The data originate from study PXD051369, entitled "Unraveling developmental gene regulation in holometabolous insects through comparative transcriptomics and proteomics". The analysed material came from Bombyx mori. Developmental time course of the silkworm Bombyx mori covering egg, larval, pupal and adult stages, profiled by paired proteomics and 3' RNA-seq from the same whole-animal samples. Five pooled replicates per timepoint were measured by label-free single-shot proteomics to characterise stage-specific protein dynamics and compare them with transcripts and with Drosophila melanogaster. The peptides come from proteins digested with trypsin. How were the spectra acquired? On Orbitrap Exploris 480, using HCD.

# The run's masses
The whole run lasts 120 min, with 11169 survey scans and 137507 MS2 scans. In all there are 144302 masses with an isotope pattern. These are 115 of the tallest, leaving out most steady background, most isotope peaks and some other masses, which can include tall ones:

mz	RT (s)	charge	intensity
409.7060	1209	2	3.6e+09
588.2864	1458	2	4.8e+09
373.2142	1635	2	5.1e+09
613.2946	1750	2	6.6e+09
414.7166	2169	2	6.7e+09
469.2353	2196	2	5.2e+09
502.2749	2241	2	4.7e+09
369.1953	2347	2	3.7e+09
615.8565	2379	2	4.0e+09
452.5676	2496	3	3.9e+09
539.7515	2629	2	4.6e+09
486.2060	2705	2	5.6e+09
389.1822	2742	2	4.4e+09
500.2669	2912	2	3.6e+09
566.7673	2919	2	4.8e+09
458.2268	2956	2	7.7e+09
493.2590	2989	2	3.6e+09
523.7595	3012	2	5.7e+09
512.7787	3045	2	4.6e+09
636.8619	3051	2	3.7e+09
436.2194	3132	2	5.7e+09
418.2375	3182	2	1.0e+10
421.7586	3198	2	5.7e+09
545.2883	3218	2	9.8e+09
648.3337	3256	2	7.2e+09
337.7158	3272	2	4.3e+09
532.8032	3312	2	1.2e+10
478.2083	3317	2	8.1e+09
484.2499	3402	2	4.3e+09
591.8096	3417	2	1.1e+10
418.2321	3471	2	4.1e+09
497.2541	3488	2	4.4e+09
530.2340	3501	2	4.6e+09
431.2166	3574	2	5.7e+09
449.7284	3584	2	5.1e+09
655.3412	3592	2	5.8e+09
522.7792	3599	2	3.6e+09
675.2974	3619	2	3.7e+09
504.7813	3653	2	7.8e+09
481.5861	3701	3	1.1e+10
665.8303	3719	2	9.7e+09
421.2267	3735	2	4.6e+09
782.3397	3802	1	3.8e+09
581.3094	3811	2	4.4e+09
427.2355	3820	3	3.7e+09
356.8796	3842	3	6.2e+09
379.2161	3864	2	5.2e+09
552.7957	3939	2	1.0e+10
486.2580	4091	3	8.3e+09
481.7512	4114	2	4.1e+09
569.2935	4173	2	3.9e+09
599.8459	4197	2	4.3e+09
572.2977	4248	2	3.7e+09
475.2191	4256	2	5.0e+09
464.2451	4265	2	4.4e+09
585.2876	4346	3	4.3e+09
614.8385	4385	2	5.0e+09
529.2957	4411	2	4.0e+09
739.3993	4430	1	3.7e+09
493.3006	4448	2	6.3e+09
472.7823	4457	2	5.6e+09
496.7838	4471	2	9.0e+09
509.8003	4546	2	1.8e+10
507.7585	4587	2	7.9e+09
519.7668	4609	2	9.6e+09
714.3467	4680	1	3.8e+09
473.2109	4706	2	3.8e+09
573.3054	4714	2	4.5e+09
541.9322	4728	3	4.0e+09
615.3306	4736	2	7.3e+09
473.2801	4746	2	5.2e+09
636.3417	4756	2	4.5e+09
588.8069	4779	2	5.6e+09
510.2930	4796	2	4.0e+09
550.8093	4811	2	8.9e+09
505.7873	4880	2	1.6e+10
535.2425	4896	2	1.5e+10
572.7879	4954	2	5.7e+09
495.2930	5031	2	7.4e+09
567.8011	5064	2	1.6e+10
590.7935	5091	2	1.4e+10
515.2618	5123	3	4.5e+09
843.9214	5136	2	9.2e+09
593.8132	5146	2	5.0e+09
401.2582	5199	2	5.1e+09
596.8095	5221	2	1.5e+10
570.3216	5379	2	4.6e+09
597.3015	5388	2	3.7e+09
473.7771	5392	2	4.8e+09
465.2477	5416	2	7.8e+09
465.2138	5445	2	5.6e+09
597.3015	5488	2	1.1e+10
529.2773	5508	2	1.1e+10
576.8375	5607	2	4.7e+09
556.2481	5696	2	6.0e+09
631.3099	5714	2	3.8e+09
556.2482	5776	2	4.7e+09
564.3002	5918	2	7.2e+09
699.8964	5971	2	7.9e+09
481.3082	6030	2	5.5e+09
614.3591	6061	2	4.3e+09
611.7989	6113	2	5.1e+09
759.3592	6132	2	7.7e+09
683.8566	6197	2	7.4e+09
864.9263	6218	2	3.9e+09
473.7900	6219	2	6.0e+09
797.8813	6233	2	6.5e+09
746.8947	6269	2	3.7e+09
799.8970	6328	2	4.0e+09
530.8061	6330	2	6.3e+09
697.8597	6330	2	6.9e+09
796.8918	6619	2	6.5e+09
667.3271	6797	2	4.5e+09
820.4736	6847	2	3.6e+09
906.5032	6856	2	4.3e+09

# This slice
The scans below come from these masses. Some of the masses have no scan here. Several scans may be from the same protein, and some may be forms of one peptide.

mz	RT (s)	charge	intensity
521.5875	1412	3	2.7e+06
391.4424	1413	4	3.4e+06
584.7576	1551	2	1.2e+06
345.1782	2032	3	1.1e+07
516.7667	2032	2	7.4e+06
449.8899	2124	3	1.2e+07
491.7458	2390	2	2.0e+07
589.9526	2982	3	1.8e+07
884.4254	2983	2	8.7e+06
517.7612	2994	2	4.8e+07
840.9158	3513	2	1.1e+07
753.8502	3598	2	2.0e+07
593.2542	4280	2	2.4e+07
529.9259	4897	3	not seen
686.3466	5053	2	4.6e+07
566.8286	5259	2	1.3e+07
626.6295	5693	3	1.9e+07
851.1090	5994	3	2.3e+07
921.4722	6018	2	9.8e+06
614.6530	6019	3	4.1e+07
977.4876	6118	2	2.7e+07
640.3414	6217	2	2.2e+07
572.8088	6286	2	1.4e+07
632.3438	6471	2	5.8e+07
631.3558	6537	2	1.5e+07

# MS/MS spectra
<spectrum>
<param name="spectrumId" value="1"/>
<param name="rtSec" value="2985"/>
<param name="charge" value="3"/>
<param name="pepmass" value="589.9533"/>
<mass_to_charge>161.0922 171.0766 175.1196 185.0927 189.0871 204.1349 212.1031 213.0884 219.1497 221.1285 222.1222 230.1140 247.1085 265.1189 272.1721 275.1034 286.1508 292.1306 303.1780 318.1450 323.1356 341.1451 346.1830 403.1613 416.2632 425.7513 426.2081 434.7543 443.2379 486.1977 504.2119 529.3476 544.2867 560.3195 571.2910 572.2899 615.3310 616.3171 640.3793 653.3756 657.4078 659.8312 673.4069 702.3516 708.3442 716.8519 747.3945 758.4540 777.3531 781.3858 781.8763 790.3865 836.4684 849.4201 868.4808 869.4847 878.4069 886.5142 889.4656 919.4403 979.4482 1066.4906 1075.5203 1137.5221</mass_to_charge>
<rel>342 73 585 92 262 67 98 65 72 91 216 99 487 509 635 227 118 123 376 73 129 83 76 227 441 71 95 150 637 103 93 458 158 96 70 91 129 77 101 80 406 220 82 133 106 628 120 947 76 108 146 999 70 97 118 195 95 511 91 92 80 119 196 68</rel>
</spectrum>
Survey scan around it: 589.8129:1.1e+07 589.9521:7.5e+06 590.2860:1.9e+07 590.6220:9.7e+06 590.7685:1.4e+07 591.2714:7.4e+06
Peak assignments: 175.1196 [y1+] | 346.1830 [y3+] | 443.2379 [y4+] | 222.1222 [y4++] | 544.2867 [y5+] | 615.3310 [y6+] | 702.3516 [y7+] | 849.4201 [y8+] | 1075.5203 [y10+] | 616.3171 [y11++] | 659.8312 [y12++] | 716.8519 [y13++] | 189.0871 [b2+] | 790.3865 [b7+] | 919.4403 [b8+] | 1066.4906 [b9+] | 426.2081 [y4-NH3+] | 708.3442 [y13-NH3++] | 781.3858 [y14-H2O++] | 781.8763 [y14-NH3++] | 171.0766 [b2-H2O+] | 318.1450 [b3-H2O+] | 161.0922 [a2+]
Peptide: STFNSRPEFSATPGNR
P(correct): 99%
Also possible: none
Source protein: Eukaryotic translation initiation factor 4 gamma 3-like (A0A8R2M8Z1)
Apparently also in the isolation window: EYQTQLIQR (2+), giving 303.1780 [y2+] | 416.2632 [y3+] | 529.3476 [y4+] | 657.4078 [y5+] | 758.4540 [y6+] | 886.5142 [y7+]

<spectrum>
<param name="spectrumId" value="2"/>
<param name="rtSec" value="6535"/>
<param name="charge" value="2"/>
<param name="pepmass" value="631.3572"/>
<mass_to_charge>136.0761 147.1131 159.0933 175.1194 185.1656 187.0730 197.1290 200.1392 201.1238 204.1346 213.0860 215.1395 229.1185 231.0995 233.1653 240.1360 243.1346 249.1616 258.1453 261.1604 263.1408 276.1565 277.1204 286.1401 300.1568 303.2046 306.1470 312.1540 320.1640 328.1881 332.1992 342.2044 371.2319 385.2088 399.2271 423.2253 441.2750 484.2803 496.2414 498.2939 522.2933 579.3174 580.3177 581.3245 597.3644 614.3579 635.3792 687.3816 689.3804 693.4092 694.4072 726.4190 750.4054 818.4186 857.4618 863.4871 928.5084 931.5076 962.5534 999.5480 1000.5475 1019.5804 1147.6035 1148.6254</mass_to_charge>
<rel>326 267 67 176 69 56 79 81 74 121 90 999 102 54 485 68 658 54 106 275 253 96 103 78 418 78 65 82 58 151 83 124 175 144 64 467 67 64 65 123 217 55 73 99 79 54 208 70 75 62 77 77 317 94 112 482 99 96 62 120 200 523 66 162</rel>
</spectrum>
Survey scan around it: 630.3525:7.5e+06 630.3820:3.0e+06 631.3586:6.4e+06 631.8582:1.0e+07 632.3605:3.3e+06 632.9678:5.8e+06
Peak assignments: 147.1131 [y1+] | 276.1565 [y2+] | 423.2253 [y3+] | 522.2933 [y4+] | 635.3792 [y5+] | 750.4054 [y6+] | 863.4871 [y7+] | 962.5534 [y8+] | 1019.5804 [y9+] | 1148.6254 [y10+] | 243.1346 [b2+] | 300.1568 [b3+] | 399.2271 [b4+] | 258.1453 [y2-H2O+] | 215.1395 [a2+] | 371.2319 [a4+] | 187.0730 [internal EG] | 201.1238 [internal ID-CO] | 229.1185 [internal ID] | 277.1204 [internal FE] | 286.1401 [internal EGV] | 328.1881 [internal VID] | 342.2044 [internal IDL] | 385.2088 [internal GVID] | 441.2750 [internal VIDL]
Peptide: LEGVIDLVFEK
P(correct): 99%
Also possible: none
Source protein: Eukaryotic translation initiation factor 4 gamma 3-like (A0A8R2M8Z1)

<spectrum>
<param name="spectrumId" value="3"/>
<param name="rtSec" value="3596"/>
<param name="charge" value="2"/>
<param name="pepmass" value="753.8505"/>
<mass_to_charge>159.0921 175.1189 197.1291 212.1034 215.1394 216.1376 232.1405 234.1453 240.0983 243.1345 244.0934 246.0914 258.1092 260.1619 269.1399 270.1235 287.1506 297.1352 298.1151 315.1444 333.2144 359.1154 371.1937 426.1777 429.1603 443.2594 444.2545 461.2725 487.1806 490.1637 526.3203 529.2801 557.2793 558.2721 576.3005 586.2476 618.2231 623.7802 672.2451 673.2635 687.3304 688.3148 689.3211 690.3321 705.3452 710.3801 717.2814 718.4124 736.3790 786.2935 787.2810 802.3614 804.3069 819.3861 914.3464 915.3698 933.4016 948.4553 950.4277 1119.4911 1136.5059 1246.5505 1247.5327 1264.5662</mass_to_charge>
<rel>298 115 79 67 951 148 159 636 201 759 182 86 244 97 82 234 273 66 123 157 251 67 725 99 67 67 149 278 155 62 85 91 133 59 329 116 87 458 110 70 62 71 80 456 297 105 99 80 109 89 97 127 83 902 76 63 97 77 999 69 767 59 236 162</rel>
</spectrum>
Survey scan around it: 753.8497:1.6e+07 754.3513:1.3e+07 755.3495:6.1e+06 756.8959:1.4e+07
Peak assignments: 234.1453 [y2+] | 333.2144 [y3+] | 461.2725 [y4+] | 576.3005 [y5+] | 705.3452 [y6+] | 819.3861 [y7+] | 950.4277 [y8+] | 1136.5059 [y9+] | 1264.5662 [y10+] | 243.1345 [b2+] | 371.1937 [b3+] | 557.2793 [b4+] | 688.3148 [b5+] | 802.3614 [b6+] | 216.1376 [y2-H2O+] | 443.2594 [y4-H2O+] | 687.3304 [y6-H2O+] | 933.4016 [y8-NH3+] | 1119.4911 [y9-NH3+] | 1246.5505 [y10-H2O+] | 1247.5327 [y10-NH3+] | 623.7802 [y10-H2O++] | 215.1394 [a2+] | 529.2801 [a4+] | 240.0983 [internal EQ-H2O] | 244.0934 [internal NE] | 246.0914 [internal MN] | 258.1092 [internal EQ] | 287.1506 [internal QW-CO] | 315.1444 [internal QW] | 487.1806 [internal NEDQ] | 490.1637 [internal MNED] | 159.0921 [imm W]
Peptide: LEQWMNEDQVSK
P(correct): 99%
Also possible: none
Source protein: Eukaryotic translation initiation factor 4 gamma 3-like (A0A8R2M8Z1)

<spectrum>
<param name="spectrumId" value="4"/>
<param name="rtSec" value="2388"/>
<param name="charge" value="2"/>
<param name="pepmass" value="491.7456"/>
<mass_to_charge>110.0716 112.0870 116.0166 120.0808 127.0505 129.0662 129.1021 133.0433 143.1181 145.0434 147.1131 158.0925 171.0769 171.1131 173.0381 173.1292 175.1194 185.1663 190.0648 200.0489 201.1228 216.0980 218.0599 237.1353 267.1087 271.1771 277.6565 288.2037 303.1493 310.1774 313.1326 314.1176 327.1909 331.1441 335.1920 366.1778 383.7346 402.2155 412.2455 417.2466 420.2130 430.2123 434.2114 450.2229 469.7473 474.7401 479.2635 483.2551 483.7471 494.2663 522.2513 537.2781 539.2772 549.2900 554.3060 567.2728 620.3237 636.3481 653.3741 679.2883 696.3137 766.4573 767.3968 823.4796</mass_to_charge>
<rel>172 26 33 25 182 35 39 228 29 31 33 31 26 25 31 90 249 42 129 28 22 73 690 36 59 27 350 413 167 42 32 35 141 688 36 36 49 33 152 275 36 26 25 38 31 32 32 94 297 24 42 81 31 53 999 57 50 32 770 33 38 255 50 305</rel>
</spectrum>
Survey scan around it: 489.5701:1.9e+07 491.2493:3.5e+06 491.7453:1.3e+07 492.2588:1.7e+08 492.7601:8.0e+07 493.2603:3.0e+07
Peak assignments: 147.1131 [y1+] | 335.1920 [y3+] | 450.2229 [y4+] | 549.2900 [y5+] | 620.3237 [y6+] | 767.3968 [y7+] | 216.0980 [b2+] | 434.2114 [b4+] | 129.1021 [y1-H2O+] | 120.0808 [imm F]
Peptide: TNFAVDTSK
P(correct): 90%
Also possible: none
Source protein: Eukaryotic translation initiation factor 4 gamma 3-like (A0A8R2M8Z1)
Apparently also in the isolation window: C[Carbamidomethyl]GLVHELR (2+), giving 175.1194 [y1+] | 218.0599 [b2+] | 288.2037 [y2+] | 331.1441 [b3+] | 417.2466 [y3+] | 430.2123 [b4+] | 554.3060 [y4+] | 567.2728 [b5+] | 653.3741 [y5+] | 696.3137 [b6+] | 766.4573 [y6+] | 823.4796 [y7+]

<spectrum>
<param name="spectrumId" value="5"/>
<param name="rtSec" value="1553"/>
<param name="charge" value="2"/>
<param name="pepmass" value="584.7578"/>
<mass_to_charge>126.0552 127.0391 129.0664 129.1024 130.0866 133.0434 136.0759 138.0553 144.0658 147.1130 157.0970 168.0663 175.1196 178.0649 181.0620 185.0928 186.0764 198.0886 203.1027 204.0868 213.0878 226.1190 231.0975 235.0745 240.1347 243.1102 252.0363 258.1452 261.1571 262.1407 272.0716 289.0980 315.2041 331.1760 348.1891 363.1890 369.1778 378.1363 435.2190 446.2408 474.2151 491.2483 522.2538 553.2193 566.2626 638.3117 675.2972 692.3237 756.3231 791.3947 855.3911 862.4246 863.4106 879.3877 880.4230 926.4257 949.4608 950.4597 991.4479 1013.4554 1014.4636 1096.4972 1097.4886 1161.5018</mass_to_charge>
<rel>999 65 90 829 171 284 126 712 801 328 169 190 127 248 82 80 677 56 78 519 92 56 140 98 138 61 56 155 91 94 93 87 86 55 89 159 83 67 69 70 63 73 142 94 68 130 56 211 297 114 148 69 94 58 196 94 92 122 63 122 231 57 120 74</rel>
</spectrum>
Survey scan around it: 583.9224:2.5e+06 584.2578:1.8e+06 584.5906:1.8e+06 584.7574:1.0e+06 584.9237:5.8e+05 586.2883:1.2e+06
Peak assignments: 147.1130 [y1+] | 262.1407 [y2+] | 363.1890 [y3+] | 491.2483 [y4+] | 638.3117 [y5+] | 880.4230 [y7+] | 289.0980 [b2+] | 129.1024 [y1-H2O+] | 130.0866 [y1-NH3+] | 991.4479 [y8-NH3+] | 272.0716 [b2-NH3+] | 133.0434 [a1+]
Peptide: C[Carbamidomethyl]QNQFQTDK
P(correct): 99%
Also possible: none
Source protein: Eukaryotic translation initiation factor 4 gamma 3-like (A0A8R2M8Z1)

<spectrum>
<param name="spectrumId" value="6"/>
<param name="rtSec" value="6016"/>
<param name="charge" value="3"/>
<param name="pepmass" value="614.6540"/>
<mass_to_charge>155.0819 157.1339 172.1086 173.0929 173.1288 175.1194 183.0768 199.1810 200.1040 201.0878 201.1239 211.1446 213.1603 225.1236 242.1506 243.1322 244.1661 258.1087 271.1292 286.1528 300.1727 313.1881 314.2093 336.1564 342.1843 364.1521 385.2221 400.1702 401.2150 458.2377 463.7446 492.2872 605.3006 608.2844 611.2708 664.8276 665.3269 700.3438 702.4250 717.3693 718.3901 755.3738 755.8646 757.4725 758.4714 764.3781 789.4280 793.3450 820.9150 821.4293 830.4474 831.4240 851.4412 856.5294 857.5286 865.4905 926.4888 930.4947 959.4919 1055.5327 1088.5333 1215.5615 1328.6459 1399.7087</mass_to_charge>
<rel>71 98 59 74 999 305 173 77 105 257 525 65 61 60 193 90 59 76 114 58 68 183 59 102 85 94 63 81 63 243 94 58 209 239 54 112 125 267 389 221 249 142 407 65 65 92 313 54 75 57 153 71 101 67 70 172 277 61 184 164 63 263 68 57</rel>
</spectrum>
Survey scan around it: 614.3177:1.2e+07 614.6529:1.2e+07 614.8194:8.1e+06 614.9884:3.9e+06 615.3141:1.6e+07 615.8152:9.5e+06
Peak assignments: 175.1194 [y1+] | 401.2150 [y3+] | 458.2377 [y4+] | 605.3006 [y5+] | 718.3901 [y6+] | 789.4280 [y7+] | 926.4888 [y8+] | 463.7446 [y8++] | 1055.5327 [y9+] | 1215.5615 [y10+] | 608.2844 [y10++] | 1328.6459 [y11+] | 664.8276 [y11++] | 700.3438 [y12++] | 764.3781 [y13++] | 820.9150 [y14++] | 201.1239 [b2+] | 314.2093 [b3+] | 286.1528 [y2-H2O+] | 755.3738 [y13-H2O++] | 755.8646 [y13-NH3++] | 173.1288 [a2+] | 155.0819 [internal GP] | 172.1086 [internal QA-CO] | 200.1040 [internal QA] | 242.1506 [internal IQ] | 313.1881 [internal IQA] | 665.3269 [y11++ M+1]
Peptide: SLIQAIC[Carbamidomethyl]EHALFGPER isolated at M+1
P(correct): 99%
Also possible: none
Source protein: Eukaryotic translation initiation factor 4 gamma 3-like (A0A8R2M8Z1)

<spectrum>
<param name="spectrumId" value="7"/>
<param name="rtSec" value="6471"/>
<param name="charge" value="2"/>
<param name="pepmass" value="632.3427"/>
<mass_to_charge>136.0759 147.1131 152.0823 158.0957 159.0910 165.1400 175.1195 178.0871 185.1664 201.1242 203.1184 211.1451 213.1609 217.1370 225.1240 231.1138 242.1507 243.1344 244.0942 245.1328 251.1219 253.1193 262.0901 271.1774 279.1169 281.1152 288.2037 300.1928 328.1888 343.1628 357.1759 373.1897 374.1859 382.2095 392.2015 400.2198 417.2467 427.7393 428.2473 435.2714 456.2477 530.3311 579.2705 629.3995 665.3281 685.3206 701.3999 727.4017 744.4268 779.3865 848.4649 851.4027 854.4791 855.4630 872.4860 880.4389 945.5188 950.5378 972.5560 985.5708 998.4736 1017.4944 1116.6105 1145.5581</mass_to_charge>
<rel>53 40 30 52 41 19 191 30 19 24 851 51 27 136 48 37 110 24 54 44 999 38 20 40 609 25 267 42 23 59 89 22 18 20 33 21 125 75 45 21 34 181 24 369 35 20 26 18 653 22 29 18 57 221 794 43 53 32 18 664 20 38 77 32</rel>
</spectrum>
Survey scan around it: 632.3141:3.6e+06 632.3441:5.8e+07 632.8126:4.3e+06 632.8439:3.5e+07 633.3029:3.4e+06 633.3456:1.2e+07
Peak assignments: 175.1195 [y1+] | 288.2037 [y2+] | 417.2467 [y3+] | 530.3311 [y4+] | 629.3995 [y5+] | 744.4268 [y6+] | 872.4860 [y7+] | 985.5708 [y8+] | 1116.6105 [y9+] | 279.1169 [b2+] | 392.2015 [b3+] | 271.1774 [y2-NH3+] | 400.2198 [y3-NH3+] | 727.4017 [y6-NH3+] | 854.4791 [y7-H2O+] | 855.4630 [y7-NH3+] | 427.7393 [y7-H2O++] | 251.1219 [a2+] | 185.1664 [internal VI-CO] | 213.1609 [internal VI] | 217.1370 [internal MI-CO] | 225.1240 [internal IE-H2O] | 242.1507 [internal IQ] | 243.1344 [internal IE] | 244.0942 [internal QD] | 245.1328 [internal MI] | 328.1888 [internal DVI] | 343.1628 [internal QDV] | 357.1759 [internal IQD] | 373.1897 [internal MIQ] | 456.2477 [internal IQDV]
Peptide: FMIQDVIELR
P(correct): 99%
Also possible: none
Source protein: Eukaryotic translation initiation factor 4 gamma 3-like (A0A8R2M8Z1)

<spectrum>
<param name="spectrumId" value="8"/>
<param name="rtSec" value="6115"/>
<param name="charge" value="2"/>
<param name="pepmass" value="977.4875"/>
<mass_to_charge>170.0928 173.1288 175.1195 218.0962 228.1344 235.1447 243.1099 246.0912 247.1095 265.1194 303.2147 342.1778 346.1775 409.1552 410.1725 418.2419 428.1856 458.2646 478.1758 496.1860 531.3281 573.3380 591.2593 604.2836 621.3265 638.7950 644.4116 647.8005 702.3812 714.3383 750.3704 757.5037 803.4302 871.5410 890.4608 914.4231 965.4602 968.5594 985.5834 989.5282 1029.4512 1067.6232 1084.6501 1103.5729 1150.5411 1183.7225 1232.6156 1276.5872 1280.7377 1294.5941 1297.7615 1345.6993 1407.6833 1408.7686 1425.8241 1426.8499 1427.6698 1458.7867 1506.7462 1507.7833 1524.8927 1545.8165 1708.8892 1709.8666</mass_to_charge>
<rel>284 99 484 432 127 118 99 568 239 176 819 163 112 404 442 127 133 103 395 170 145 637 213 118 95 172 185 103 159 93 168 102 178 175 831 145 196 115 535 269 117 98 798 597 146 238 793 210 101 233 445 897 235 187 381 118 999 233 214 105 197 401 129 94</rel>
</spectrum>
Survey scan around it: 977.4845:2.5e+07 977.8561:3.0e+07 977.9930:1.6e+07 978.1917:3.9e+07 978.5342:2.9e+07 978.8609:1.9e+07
Peak assignments: 175.1195 [y1+] | 573.3380 [y5+] | 702.3812 [y6+] | 803.4302 [y7+] | 890.4608 [y8+] | 989.5282 [y9+] | 1103.5729 [y10+] | 1232.6156 [y11+] | 1345.6993 [y12+] | 1458.7867 [y13+] | 1545.8165 [y14+] | 1708.8892 [y15+] | 246.0912 [b2+] | 409.1552 [b3+] | 496.1860 [b4+] | 478.1758 [b4-H2O+] | 591.2593 [b5-H2O+] | 218.0962 [a2+]
Peptide: NMYSILENVSTEPTSLR
P(correct): 99%
Also possible: none
Source protein: Eukaryotic translation initiation factor 4 gamma 3-like (A0A8R2M8Z1)

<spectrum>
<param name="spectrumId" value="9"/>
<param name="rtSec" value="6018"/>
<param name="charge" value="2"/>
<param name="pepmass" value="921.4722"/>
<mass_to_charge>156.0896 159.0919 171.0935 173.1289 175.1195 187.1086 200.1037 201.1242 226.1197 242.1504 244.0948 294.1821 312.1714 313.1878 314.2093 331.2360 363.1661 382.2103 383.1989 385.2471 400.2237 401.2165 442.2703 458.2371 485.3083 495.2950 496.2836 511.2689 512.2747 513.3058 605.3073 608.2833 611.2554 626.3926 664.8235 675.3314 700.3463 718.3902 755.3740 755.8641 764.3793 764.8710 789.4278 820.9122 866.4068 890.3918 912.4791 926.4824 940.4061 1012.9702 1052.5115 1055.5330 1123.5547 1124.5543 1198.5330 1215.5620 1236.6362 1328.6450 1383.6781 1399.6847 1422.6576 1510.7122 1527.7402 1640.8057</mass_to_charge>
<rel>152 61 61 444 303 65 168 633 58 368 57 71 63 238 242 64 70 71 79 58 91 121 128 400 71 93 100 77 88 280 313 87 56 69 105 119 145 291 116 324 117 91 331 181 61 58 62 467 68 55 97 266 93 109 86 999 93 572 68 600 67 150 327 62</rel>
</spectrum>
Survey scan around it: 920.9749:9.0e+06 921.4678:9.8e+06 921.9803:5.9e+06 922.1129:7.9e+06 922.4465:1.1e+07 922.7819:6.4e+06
Peak assignments: 175.1195 [y1+] | 401.2165 [y3+] | 458.2371 [y4+] | 605.3073 [y5+] | 718.3902 [y6+] | 789.4278 [y7+] | 926.4824 [y8+] | 1055.5330 [y9+] | 1215.5620 [y10+] | 608.2833 [y10++] | 1328.6450 [y11+] | 664.8235 [y11++] | 1399.6847 [y12+] | 700.3463 [y12++] | 1527.7402 [y13+] | 764.3793 [y13++] | 1640.8057 [y14+] | 820.9122 [y14++] | 201.1242 [b2+] | 314.2093 [b3+] | 442.2703 [b4+] | 513.3058 [b5+] | 626.3926 [b6+] | 1052.5115 [b9+] | 1123.5547 [b10+] | 1236.6362 [b11+] | 383.1989 [y3-H2O+] | 1198.5330 [y10-NH3+] | 1510.7122 [y13-NH3+] | 755.3740 [y13-H2O++] | 755.8641 [y13-NH3++] | 495.2950 [b5-H2O+] | 496.2836 [b5-NH3+] | 173.1289 [a2+] | 485.3083 [a5+] | 200.1037 [internal QA] | 242.1504 [internal IQ] | 313.1878 [internal IQA] | 1124.5543 [b10+ M+1]
Peptide: SLIQAIC[Carbamidomethyl]EHALFGPER isolated at M+1
P(correct): 99%
Also possible: none
Source protein: Eukaryotic translation initiation factor 4 gamma 3-like (A0A8R2M8Z1)

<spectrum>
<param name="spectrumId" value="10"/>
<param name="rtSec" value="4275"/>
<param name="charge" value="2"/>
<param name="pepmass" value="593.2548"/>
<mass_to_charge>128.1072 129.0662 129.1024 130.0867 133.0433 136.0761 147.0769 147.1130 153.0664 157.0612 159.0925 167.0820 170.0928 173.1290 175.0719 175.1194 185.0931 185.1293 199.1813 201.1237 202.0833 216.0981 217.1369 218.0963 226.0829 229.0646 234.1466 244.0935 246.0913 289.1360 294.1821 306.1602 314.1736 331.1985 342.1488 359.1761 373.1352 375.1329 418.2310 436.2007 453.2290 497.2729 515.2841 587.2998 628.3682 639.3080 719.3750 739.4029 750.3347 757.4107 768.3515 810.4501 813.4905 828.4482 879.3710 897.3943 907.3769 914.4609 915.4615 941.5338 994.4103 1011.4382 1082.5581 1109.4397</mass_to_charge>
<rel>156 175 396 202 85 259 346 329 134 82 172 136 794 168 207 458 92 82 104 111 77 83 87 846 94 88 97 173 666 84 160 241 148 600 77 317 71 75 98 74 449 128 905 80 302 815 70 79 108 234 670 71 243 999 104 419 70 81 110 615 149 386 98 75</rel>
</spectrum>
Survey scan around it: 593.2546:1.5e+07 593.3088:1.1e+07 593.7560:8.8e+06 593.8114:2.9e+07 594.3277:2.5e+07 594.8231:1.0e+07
Peak assignments: 175.1194 [y1+] | 306.1602 [y2+] | 453.2290 [y3+] | 639.3080 [y4+] | 768.3515 [y5+] | 897.3943 [y6+] | 1011.4382 [y7+] | 175.0719 [b2+] | 289.1360 [y2-NH3+] | 436.2007 [y3-NH3+] | 750.3347 [y5-H2O+] | 994.4103 [y7-NH3+] | 157.0612 [b2-H2O+] | 147.0769 [a2+] | 373.1352 [internal NEE] | 159.0925 [imm W]
Peptide: SSNEEWFMR
P(correct): 99%
Also possible: none
Source protein: Eukaryotic translation initiation factor 4 gamma 3-like (A0A8R2M8Z1)
Apparently also in the isolation window: NMIAELPSPSK (2+), giving 147.1130 [y1+] | 234.1466 [y2+] | 246.0913 [b2+] | 331.1985 [y3+] | 359.1761 [b3+] | 418.2310 [y4+] | 515.2841 [y5+] | 628.3682 [y6+] | 757.4107 [y7+] | 828.4482 [y8+] | 941.5338 [y9+]

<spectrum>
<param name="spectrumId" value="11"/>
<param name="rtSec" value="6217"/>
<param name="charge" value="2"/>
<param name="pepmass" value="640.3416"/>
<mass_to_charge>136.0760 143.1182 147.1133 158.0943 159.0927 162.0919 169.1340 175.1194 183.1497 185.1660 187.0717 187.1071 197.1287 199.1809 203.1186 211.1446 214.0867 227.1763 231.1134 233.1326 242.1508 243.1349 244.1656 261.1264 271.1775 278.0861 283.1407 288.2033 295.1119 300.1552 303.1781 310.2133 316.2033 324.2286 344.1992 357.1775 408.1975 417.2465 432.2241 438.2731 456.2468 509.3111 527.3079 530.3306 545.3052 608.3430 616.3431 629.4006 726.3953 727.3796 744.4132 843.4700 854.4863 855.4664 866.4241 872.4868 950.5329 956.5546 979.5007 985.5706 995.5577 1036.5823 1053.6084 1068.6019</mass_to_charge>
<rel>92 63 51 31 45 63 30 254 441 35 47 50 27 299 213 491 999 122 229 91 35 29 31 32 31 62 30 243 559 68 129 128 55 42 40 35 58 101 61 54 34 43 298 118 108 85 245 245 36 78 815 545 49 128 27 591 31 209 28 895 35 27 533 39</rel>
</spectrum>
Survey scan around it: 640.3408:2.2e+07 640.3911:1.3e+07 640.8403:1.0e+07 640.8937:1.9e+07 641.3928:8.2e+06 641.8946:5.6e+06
Compared with scan 7, this peptide measures about 16.00 Da heavier. Shared peaks include scan 7's y1+, y2+, y3+, y4+, y5+, y7+ and y8+. Moved by the same mass: scan 7's b2+ to 295.1119, b3+ to 408.1975.
Peak assignments: 175.1194 [y1+] | 288.2033 [y2+] | 417.2465 [y3+] | 530.3306 [y4+] | 629.4006 [y5+] | 872.4868 [y7+] | 985.5706 [y8+] | 295.1119 [b2+] | 408.1975 [b3+] | 158.0943 [y1-NH3+] | 271.1775 [y2-NH3+] | 855.4664 [y7-NH3+] | 1068.6019 [y9-CH4SO+] | 231.1134 [b2-CH4SO+] | 344.1992 [b3-CH4SO+] | 608.3430 [precursor-CH4SO++] | 357.1775 [internal IQD] | 456.2468 [internal IQDV]
Peptide: FM[Oxidation]IQDVIELR
P(correct): 99%
Also possible: none
Source protein: Eukaryotic translation initiation factor 4 gamma 3-like (A0A8R2M8Z1)
Apparently also in the isolation window: ILPLVQAIEQR (2+), giving 227.1763 [b2+] | 303.1781 [y2+] | 324.2286 [b3+] | 432.2241 [y3+] | 545.3052 [y4+] | 616.3431 [y5+] | 843.4700 [y7+] | 956.5546 [y8+] | 1053.6084 [y9+]

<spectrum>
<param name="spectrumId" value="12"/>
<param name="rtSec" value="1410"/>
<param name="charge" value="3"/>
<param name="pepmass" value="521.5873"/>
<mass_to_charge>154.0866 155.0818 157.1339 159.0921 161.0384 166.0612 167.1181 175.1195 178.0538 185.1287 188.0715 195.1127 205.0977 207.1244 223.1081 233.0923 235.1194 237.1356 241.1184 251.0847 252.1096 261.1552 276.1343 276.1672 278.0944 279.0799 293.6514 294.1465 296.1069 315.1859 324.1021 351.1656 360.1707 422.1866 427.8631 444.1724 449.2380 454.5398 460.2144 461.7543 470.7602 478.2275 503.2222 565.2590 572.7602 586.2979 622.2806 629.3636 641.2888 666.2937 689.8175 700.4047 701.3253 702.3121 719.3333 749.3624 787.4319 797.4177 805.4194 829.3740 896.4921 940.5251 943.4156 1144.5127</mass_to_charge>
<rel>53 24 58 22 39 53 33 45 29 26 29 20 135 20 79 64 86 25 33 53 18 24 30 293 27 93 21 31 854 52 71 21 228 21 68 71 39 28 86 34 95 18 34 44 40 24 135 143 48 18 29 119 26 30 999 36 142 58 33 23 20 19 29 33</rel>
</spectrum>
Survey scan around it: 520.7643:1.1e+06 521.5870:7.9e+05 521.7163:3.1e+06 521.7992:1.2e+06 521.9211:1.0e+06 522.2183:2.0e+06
Peak assignments: 449.2380 [y5+] | 586.2979 [y6+] | 293.6514 [y6++] | 1144.5127 [y11+] | 572.7602 [y11++] | 641.2888 [y12++] | 427.8631 [y12+++] | 689.8175 [y13++] | 460.2144 [y13+++] | 185.1287 [b2+] | 167.1181 [b2-H2O+] | 157.1339 [a2+] | 159.0921 [imm W]
Peptide: LAPHNSGWNHGSGTK
P(correct): 90%
Also possible: none
Source protein: Eukaryotic translation initiation factor 4 gamma 3-like (A0A8R2M8Z1)
Apparently also in the isolation window: C[Carbamidomethyl]YPGSSDTR (2+), giving 175.1195 [y1+] | 276.1672 [y2+] | 324.1021 [b2+] | 478.2275 [y4+] | 565.2590 [y5+] | 622.2806 [y6+] | 719.3333 [y7+]

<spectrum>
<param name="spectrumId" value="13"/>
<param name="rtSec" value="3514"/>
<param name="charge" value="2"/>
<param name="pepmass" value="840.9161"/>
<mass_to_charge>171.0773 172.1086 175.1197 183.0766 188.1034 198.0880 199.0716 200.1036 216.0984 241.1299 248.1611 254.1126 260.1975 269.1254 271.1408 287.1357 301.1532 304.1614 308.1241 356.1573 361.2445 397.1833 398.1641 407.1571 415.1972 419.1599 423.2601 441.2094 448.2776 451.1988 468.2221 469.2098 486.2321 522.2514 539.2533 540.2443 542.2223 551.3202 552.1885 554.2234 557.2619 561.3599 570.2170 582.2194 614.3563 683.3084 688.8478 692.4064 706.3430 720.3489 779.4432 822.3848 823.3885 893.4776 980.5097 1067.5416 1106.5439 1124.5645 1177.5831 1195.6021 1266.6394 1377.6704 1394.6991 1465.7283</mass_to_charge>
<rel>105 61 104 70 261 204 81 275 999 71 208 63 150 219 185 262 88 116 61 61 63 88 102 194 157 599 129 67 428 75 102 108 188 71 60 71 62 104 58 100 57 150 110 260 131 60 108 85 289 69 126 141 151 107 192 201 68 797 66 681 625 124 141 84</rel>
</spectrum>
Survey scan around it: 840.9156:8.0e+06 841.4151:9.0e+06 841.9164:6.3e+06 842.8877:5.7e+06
Peak assignments: 248.1611 [y2+] | 361.2445 [y3+] | 448.2776 [y4+] | 561.3599 [y5+] | 692.4064 [y6+] | 893.4776 [y8+] | 980.5097 [y9+] | 1067.5416 [y10+] | 1124.5645 [y11+] | 1195.6021 [y12+] | 1266.6394 [y13+] | 1394.6991 [y14+] | 1465.7283 [y15+] | 216.0984 [b2+] | 287.1357 [b3+] | 415.1972 [b4+] | 486.2321 [b5+] | 1106.5439 [y11-H2O+] | 1177.5831 [y12-H2O+] | 1377.6704 [y14-NH3+] | 688.8478 [y14-H2O++] | 198.0880 [b2-H2O+] | 199.0716 [b2-NH3+] | 269.1254 [b3-H2O+] | 397.1833 [b4-H2O+] | 398.1641 [b4-NH3+] | 468.2221 [b5-H2O+] | 469.2098 [b5-NH3+] | 539.2533 [b6-H2O+] | 540.2443 [b6-NH3+] | 683.3084 [b8-H2O+] | 188.1034 [a2+] | 172.1086 [internal AQ-CO] | 200.1036 [internal AQ] | 271.1408 [internal AQA] | 301.1532 [internal TAQ]
Peptide: NTAQAAGSSNSMISLTK
P(correct): 99%
Also possible: none
Source protein: Eukaryotic translation initiation factor 4 gamma 3-like (A0A8R2M8Z1)

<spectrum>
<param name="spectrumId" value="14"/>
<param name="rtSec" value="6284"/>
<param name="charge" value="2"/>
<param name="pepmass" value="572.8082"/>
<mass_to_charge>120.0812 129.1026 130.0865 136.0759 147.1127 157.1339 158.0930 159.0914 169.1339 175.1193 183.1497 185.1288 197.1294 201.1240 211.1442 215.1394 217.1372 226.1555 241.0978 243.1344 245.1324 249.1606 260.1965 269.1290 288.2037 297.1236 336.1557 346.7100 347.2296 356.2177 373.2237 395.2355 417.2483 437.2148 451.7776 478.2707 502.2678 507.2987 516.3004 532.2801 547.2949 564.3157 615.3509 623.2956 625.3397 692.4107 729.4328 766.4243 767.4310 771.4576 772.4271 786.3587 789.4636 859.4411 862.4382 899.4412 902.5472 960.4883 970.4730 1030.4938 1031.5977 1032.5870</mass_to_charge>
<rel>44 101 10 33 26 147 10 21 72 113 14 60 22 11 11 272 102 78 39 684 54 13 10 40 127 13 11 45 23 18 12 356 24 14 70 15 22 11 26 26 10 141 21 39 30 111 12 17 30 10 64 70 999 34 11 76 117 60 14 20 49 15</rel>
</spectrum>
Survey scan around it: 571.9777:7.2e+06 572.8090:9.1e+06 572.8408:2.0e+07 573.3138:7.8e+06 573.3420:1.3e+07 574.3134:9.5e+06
Peak assignments: 147.1127 [y1+] | 260.1965 [y2+] | 347.2296 [y3+] | 478.2707 [y4+] | 625.3397 [y5+] | 859.4411 [y7+] | 960.4883 [y8+] | 185.1288 [b2+] | 129.1026 [y1-H2O+] | 130.0865 [y1-NH3+] | 502.2678 [b5-H2O+] | 157.1339 [a2+] | 120.0812 [imm F]
Peptide: ALTSFFMSIK
P(correct): 90%
Also possible: none
Source protein: Eukaryotic translation initiation factor 4 gamma 3-like (A0A8R2M8Z1)
Apparently also in the isolation window: IMIYWFDR (2+), giving 175.1193 [y1+] | 245.1324 [b2+] | 437.2148 [y3+] | 623.2956 [y4+] | 786.3587 [y5+] | 899.4412 [y6+]

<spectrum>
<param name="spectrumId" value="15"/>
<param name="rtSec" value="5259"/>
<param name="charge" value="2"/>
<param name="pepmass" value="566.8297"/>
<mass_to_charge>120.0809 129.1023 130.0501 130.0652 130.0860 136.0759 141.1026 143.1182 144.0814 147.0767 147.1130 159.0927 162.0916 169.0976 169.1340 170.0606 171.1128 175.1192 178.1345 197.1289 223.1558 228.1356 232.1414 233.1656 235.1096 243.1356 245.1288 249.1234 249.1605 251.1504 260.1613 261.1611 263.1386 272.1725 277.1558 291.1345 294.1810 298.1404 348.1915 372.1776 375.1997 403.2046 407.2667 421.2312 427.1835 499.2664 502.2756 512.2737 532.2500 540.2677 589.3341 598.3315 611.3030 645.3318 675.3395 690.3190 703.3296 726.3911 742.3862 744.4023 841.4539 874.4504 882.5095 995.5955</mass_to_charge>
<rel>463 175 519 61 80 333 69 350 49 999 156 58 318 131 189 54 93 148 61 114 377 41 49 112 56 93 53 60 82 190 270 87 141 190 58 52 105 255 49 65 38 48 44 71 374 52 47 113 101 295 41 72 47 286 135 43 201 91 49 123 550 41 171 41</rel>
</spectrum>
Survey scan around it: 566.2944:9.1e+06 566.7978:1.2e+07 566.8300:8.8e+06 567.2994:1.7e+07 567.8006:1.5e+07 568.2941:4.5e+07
Peak assignments: 147.1130 [y1+] | 294.1810 [y2+] | 407.2667 [y3+] | 882.5095 [y7+] | 995.5955 [y8+] | 251.1504 [b2+] | 499.2664 [b4+] | 598.3315 [b5+] | 726.3911 [b6+] | 129.1023 [y1-H2O+] | 130.0860 [y1-NH3+] | 277.1558 [y2-NH3+] | 223.1558 [a2+] | 120.0809 [imm F]
Peptide: HITFVQLFK
P(correct): 99%
Also possible: none
Source protein: Eukaryotic translation initiation factor 4 gamma 3-like (A0A8R2M8Z1)

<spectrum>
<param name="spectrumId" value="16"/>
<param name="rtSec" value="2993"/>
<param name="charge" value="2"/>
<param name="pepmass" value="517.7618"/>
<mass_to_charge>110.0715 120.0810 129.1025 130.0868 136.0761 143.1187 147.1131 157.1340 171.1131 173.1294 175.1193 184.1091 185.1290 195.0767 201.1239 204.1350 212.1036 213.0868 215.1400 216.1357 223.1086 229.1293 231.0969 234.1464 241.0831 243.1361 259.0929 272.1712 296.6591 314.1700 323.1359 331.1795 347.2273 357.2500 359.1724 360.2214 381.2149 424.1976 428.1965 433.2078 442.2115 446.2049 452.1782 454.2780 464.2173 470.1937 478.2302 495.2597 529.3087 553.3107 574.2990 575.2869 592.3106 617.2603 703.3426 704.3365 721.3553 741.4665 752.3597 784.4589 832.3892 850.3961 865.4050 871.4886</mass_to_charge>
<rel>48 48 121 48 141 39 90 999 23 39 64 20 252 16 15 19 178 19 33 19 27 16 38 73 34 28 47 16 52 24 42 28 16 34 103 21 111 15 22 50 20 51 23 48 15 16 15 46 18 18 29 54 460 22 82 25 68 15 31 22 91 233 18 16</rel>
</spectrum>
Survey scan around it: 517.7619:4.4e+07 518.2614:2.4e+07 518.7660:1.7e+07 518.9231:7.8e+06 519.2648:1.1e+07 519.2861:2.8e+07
Peak assignments: 147.1131 [y1+] | 234.1464 [y2+] | 381.2149 [y3+] | 495.2597 [y4+] | 592.3106 [y5+] | 296.6591 [y5++] | 721.3553 [y6+] | 850.3961 [y7+] | 185.1290 [b2+] | 314.1700 [b3+] | 129.1025 [y1-H2O+] | 130.0868 [y1-NH3+] | 216.1357 [y2-H2O+] | 478.2302 [y4-NH3+] | 574.2990 [y5-H2O+] | 575.2869 [y5-NH3+] | 703.3426 [y6-H2O+] | 832.3892 [y7-H2O+] | 157.1340 [a2+] | 184.1091 [internal PN-CO] | 212.1036 [internal PN] | 215.1400 [internal IE-CO] | 231.0969 [internal EE-CO] | 241.0831 [internal EE-H2O] | 243.1361 [internal IE] | 259.0929 [internal EE] | 359.1724 [internal PNF] | 446.2049 [internal PNFS] | 120.0810 [imm F]
Peptide: AIEEPNFSK
P(correct): 99%
Also possible: none
Source protein: Eukaryotic translation initiation factor 4 gamma 3-like (A0A8R2M8Z1)

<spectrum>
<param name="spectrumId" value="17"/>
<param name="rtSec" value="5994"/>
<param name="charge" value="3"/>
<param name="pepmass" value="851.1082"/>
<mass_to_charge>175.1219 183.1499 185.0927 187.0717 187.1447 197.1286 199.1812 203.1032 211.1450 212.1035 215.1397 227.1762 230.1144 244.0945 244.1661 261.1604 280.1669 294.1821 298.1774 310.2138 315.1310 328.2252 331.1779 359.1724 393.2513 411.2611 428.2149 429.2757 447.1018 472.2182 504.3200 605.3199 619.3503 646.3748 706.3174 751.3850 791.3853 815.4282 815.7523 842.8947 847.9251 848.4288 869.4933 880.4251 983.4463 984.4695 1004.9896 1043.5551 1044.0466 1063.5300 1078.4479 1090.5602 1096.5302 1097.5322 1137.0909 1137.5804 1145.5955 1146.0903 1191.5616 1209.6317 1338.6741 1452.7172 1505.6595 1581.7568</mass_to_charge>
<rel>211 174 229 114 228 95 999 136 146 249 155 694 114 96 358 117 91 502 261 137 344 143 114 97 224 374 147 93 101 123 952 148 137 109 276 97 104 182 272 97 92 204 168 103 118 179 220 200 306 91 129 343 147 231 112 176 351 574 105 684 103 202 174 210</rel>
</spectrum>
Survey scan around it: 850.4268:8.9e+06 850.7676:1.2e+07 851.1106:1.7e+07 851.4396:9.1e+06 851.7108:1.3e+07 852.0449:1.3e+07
Peak assignments: 294.1821 [y2+] | 504.3200 [y4+] | 619.3503 [y5+] | 869.4933 [y7+] | 1209.6317 [y10+] | 605.3199 [y10++] | 1338.6741 [y11+] | 1452.7172 [y12+] | 1581.7568 [y13+] | 791.3853 [y13++] | 847.9251 [y14++] | 1004.9896 [y17++] | 227.1762 [b2+] | 328.2252 [b3+] | 429.2757 [b4+] | 310.2138 [b3-H2O+] | 411.2611 [b4-H2O+] | 1063.5300 [b19-H2O++] | 199.1812 [a2+] | 183.1499 [internal PI-CO] | 185.0927 [internal TT-H2O] | 187.0717 [internal GE] | 187.1447 [internal LT-CO] | 197.1286 [internal LT-H2O] | 203.1032 [internal TT] | 211.1450 [internal PI] | 215.1397 [internal LT] | 244.0945 [internal EN] | 261.1604 [internal IF] | 315.1310 [internal GEQ] | 428.2149 [internal IGEQ] | 706.3174 [internal PQDHLD] | 848.4288 [y14++ M+1]
Peptide: LLTTIGEQIENEPQDHLDPIFK isolated at M+1
P(correct): 99%
Also possible: none
Source protein: Eukaryotic translation initiation factor 4 gamma 3-like (A0A8R2M8Z1)

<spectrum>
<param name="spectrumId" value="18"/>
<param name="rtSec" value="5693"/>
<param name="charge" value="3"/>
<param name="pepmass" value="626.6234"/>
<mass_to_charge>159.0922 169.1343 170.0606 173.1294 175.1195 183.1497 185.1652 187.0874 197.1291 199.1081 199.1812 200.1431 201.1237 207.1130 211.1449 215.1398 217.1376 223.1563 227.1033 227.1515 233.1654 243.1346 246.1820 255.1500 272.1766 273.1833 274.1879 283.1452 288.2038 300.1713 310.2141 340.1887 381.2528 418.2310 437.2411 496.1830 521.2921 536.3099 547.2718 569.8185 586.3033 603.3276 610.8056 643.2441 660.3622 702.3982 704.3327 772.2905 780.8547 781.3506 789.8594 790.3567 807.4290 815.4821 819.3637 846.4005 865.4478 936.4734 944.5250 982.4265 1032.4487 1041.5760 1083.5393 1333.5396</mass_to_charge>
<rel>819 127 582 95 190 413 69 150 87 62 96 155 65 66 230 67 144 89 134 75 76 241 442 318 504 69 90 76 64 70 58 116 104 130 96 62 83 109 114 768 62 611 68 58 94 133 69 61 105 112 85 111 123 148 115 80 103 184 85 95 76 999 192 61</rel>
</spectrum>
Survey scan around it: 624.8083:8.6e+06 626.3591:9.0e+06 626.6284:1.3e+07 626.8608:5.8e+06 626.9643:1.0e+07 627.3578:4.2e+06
Peak assignments: 246.1820 [y2+] | 418.2310 [y4+] | 547.2718 [y5+] | 660.3622 [y6+] | 807.4290 [y7+] | 936.4734 [y8+] | 1083.5393 [y9+] | 610.8056 [y10++] | 789.8594 [y13++] | 846.4005 [y14++] | 300.1713 [b2+] | 780.8547 [y13-H2O++] | 781.3506 [y13-NH3++] | 272.1766 [a2+] | 496.1830 [internal EDNH] | 159.0922 [imm W] | 790.3567 [y13++ M+1]
Peptide: WIEDNHFEFLEGDVK
P(correct): 90%
Also possible: none
Source protein: Eukaryotic translation initiation factor 4 gamma 3-like (A0A8R2M8Z1)

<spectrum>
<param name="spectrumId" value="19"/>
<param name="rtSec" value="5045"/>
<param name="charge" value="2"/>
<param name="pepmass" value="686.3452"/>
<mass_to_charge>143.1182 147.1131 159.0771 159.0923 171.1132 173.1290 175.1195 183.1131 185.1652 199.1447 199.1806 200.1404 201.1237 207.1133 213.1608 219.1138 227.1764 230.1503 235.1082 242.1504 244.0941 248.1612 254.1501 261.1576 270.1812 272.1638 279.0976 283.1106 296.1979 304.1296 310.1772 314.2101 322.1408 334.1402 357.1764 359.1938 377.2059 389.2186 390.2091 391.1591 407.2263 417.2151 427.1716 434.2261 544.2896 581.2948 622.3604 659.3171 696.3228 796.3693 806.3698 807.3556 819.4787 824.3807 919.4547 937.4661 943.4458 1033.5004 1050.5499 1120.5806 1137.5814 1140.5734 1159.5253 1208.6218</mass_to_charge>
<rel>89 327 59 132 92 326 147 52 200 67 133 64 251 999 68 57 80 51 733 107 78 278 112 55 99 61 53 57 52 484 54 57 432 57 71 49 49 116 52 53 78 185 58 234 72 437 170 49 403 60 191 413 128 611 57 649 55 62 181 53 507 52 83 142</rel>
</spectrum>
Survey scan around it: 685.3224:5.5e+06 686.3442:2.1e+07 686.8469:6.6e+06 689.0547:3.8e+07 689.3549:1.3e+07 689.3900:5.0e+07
Peak assignments: 147.1131 [y1+] | 248.1612 [y2+] | 377.2059 [y3+] | 434.2261 [y4+] | 581.2948 [y5+] | 696.3228 [y6+] | 824.3807 [y7+] | 937.4661 [y8+] | 1050.5499 [y9+] | 1137.5814 [y10+] | 1208.6218 [y11+] | 235.1082 [b2+] | 322.1408 [b3+] | 230.1503 [y2-H2O+] | 359.1938 [y3-H2O+] | 806.3698 [y7-H2O+] | 807.3556 [y7-NH3+] | 919.4547 [y8-H2O+] | 304.1296 [b3-H2O+] | 417.2151 [b4-H2O+] | 207.1133 [a2+] | 159.0771 [internal AS] | 173.1290 [internal SL-CO] | 183.1131 [internal SL-H2O] | 199.1806 [internal LI-CO] | 201.1237 [internal SL] | 227.1764 [internal LI] | 242.1504 [internal IQ] | 244.0941 [internal QD] | 254.1501 [internal ASL-H2O] | 272.1638 [internal ASL] | 296.1979 [internal SLI-H2O] | 314.2101 [internal SLI] | 334.1402 [internal FGE] | 357.1764 [internal IQD]
Peptide: YASLIQDFGETK
P(correct): 99%
Also possible: none
Source protein: Eukaryotic translation initiation factor 4 gamma 3-like (A0A8R2M8Z1)

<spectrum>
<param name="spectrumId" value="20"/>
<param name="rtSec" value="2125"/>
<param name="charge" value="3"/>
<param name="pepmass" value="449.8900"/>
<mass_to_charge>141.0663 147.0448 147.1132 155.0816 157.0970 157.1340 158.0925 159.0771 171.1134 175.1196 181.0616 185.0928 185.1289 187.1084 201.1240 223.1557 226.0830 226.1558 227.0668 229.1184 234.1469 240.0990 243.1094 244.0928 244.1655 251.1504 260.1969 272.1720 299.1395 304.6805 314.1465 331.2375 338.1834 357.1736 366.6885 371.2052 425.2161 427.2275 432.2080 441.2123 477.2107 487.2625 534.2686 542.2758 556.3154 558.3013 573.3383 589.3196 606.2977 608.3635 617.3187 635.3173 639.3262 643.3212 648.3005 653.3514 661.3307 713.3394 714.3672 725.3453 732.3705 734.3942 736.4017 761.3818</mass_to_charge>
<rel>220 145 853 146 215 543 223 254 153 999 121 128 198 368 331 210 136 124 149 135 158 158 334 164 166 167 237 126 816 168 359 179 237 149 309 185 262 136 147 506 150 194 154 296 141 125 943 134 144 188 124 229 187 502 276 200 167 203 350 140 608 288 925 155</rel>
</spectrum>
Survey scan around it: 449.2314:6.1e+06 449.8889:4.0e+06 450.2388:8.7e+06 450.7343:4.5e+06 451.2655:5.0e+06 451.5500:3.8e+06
Peak assignments: 147.1132 [y1+] | 234.1469 [y2+] | 371.2052 [y3+] | 534.2686 [y4+] | 635.3173 [y5+] | 732.3705 [y6+] | 366.6885 [y6++] | 159.0771 [b2+] | 141.0663 [b2-H2O+]
Peptide: GTQDLTPTYHSK
P(correct): 99%
Also possible: none
Source protein: Eukaryotic translation initiation factor 4 gamma 3-like (A0A8R2M8Z1)

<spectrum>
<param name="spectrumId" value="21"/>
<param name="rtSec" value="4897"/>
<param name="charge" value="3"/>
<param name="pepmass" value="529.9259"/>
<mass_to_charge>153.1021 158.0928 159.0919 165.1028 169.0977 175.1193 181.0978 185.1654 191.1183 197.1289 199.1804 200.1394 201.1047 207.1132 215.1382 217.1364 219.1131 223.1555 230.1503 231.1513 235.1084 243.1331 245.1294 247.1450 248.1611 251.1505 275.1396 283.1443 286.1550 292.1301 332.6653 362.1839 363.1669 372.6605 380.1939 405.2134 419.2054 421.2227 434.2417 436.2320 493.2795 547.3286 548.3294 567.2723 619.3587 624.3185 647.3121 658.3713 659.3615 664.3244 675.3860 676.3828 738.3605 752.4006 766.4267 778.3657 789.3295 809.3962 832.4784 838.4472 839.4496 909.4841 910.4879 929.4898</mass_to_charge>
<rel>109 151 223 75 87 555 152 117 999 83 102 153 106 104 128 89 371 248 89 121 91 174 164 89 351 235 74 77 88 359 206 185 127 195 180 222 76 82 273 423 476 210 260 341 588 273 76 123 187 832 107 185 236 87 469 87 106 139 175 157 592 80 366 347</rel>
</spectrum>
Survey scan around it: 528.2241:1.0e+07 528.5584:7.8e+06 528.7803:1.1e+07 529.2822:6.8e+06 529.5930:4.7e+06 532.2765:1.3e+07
Peak assignments: 175.1193 [y1+] | 436.2320 [y4+] | 567.2723 [y5+] | 664.3244 [y6+] | 332.6653 [y6++] | 778.3657 [y7+] | 251.1505 [b2+] | 380.1939 [b3+] | 493.2795 [b4+] | 247.1450 [b4++] | 624.3185 [b5+] | 738.3605 [b6+] | 809.3962 [b7+] | 158.0928 [y1-NH3+] | 419.2054 [y4-NH3+] | 362.1839 [b3-H2O+] | 223.1555 [a2+]
Peptide: HIELMNANPMGGFR isolated at M+1
P(correct): 99%
Also possible: none
Source protein: Eukaryotic translation initiation factor 4 gamma 3-like (A0A8R2M8Z1)

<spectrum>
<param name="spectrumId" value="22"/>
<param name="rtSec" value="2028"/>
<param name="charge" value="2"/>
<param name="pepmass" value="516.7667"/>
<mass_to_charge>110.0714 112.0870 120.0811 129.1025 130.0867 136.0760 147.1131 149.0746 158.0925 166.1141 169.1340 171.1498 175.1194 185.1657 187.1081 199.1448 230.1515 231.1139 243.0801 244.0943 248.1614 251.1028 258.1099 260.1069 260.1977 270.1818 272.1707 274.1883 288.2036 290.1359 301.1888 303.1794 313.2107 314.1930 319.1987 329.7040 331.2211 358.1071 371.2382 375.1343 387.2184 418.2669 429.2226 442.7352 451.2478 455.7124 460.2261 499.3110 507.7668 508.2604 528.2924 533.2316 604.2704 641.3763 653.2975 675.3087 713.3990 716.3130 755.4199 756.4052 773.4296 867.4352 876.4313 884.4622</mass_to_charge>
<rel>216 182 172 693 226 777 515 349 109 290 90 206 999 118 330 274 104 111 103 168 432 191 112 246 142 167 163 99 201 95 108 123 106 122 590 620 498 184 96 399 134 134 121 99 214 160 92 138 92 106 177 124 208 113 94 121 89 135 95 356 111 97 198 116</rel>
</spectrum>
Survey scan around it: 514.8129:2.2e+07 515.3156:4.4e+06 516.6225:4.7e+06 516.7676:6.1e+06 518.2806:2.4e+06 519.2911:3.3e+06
Peak assignments: 175.1194 [y1+] | 331.2211 [y2+] | 329.7040 [y5++] | 773.4296 [y6+] | 387.2184 [y6++] | 451.2478 [y7++] | 260.1069 [b2+] | 375.1343 [b3+] | 158.0925 [y1-NH3+] | 313.2107 [y2-H2O+] | 314.1930 [y2-NH3+] | 429.2226 [y3-NH3+] | 528.2924 [y4-NH3+] | 641.3763 [y5-NH3+] | 755.4199 [y6-H2O+] | 756.4052 [y6-NH3+] | 884.4622 [y7-NH3+] | 442.7352 [y7-NH3++] | 243.0801 [b2-NH3+] | 358.1071 [b3-NH3+] | 507.7668 [precursor-H2O++] | 112.0870 [imm R-NH3]
Peptide: MQDIVDRR
P(correct): 99%
Also possible: none
Source protein: Eukaryotic translation initiation factor 4 gamma 3-like (A0A8R2M8Z1)

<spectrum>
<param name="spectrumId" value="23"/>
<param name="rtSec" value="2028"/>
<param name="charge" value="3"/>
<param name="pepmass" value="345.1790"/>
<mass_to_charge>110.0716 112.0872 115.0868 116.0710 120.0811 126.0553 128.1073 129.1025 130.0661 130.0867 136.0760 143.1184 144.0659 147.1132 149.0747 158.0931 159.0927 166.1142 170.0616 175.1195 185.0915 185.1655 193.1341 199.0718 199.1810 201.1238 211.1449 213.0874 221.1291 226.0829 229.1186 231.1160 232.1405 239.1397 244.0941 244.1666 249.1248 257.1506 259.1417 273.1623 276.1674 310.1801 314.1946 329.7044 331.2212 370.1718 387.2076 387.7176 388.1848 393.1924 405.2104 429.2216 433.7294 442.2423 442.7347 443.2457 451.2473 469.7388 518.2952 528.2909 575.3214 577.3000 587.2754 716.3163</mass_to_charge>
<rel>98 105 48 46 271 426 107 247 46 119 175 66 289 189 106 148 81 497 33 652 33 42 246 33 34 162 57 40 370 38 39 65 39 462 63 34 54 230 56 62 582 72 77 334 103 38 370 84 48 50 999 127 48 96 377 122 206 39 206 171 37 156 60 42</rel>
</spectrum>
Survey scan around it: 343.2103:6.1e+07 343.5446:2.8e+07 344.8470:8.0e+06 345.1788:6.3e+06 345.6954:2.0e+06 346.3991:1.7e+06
Peak assignments: 175.1195 [y1+] | 331.2212 [y2+] | 166.1142 [y2++] | 273.1623 [y4++] | 329.7044 [y5++] | 451.2473 [y7++] | 158.0931 [y1-NH3+] | 314.1946 [y2-NH3+] | 429.2216 [y3-NH3+] | 528.2909 [y4-NH3+] | 442.2423 [y7-H2O++] | 442.7347 [y7-NH3++] | 112.0872 [imm R-NH3]
Peptide: MQDIVDRR isolated at M+1
P(correct): 90%
Also possible: none
Source protein: Eukaryotic translation initiation factor 4 gamma 3-like (A0A8R2M8Z1)

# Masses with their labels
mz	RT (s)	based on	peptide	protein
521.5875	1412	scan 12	LAPHNSGWNHGSGTK	Eukaryotic translation initiation factor 4 gamma 3-like (A0A8R2M8Z1)
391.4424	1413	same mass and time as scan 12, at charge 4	LAPHNSGWNHGSGTK	Eukaryotic translation initiation factor 4 gamma 3-like (A0A8R2M8Z1)
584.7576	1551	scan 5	C[Carbamidomethyl]QNQFQTDK	Eukaryotic translation initiation factor 4 gamma 3-like (A0A8R2M8Z1)
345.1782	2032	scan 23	MQDIVDRR isolated at M+1	Eukaryotic translation initiation factor 4 gamma 3-like (A0A8R2M8Z1)
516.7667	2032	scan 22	MQDIVDRR	Eukaryotic translation initiation factor 4 gamma 3-like (A0A8R2M8Z1)
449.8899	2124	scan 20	GTQDLTPTYHSK	Eukaryotic translation initiation factor 4 gamma 3-like (A0A8R2M8Z1)
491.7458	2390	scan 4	TNFAVDTSK	Eukaryotic translation initiation factor 4 gamma 3-like (A0A8R2M8Z1)
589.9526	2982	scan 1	STFNSRPEFSATPGNR	Eukaryotic translation initiation factor 4 gamma 3-like (A0A8R2M8Z1)
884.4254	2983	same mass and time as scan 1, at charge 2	STFNSRPEFSATPGNR	Eukaryotic translation initiation factor 4 gamma 3-like (A0A8R2M8Z1)
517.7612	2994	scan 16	AIEEPNFSK	Eukaryotic translation initiation factor 4 gamma 3-like (A0A8R2M8Z1)
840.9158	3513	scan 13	NTAQAAGSSNSMISLTK	Eukaryotic translation initiation factor 4 gamma 3-like (A0A8R2M8Z1)
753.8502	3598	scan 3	LEQWMNEDQVSK	Eukaryotic translation initiation factor 4 gamma 3-like (A0A8R2M8Z1)
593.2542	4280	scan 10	SSNEEWFMR	Eukaryotic translation initiation factor 4 gamma 3-like (A0A8R2M8Z1)
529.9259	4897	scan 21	HIELMNANPMGGFR isolated at M+1	Eukaryotic translation initiation factor 4 gamma 3-like (A0A8R2M8Z1)
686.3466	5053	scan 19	YASLIQDFGETK	Eukaryotic translation initiation factor 4 gamma 3-like (A0A8R2M8Z1)
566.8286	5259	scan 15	HITFVQLFK	Eukaryotic translation initiation factor 4 gamma 3-like (A0A8R2M8Z1)
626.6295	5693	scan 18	WIEDNHFEFLEGDVK	Eukaryotic translation initiation factor 4 gamma 3-like (A0A8R2M8Z1)
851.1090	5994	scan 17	LLTTIGEQIENEPQDHLDPIFK isolated at M+1	Eukaryotic translation initiation factor 4 gamma 3-like (A0A8R2M8Z1)
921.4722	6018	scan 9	SLIQAIC[Carbamidomethyl]EHALFGPER isolated at M+1	Eukaryotic translation initiation factor 4 gamma 3-like (A0A8R2M8Z1)
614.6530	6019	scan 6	SLIQAIC[Carbamidomethyl]EHALFGPER isolated at M+1	Eukaryotic translation initiation factor 4 gamma 3-like (A0A8R2M8Z1)
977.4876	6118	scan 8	NMYSILENVSTEPTSLR	Eukaryotic translation initiation factor 4 gamma 3-like (A0A8R2M8Z1)
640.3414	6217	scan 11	FM[Oxidation]IQDVIELR	Eukaryotic translation initiation factor 4 gamma 3-like (A0A8R2M8Z1)
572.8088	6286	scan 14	ALTSFFMSIK	Eukaryotic translation initiation factor 4 gamma 3-like (A0A8R2M8Z1)
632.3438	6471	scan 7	FMIQDVIELR	Eukaryotic translation initiation factor 4 gamma 3-like (A0A8R2M8Z1)
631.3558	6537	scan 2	LEGVIDLVFEK	Eukaryotic translation initiation factor 4 gamma 3-like (A0A8R2M8Z1)

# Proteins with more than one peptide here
- Scans 1, 2, 3, 4, 5, 6, 7, 8, 9, 10, 11, 12, 13, 14, 15, 16, 17, 18, 19, 20, 21, 22 and 23: 20 peptides of Eukaryotic translation initiation factor 4 gamma 3-like (A0A8R2M8Z1). These scans cover residues 1091-1110, 1146-1154, 1236-1257, 1259-1266, 1276-1285, 1315-1328, 1359-1367, 1380-1440, 1447-1462, 1618-1626, 1668-1694, 1737-1761, 1775-1786 and 1848-1857 of its 1869 residues.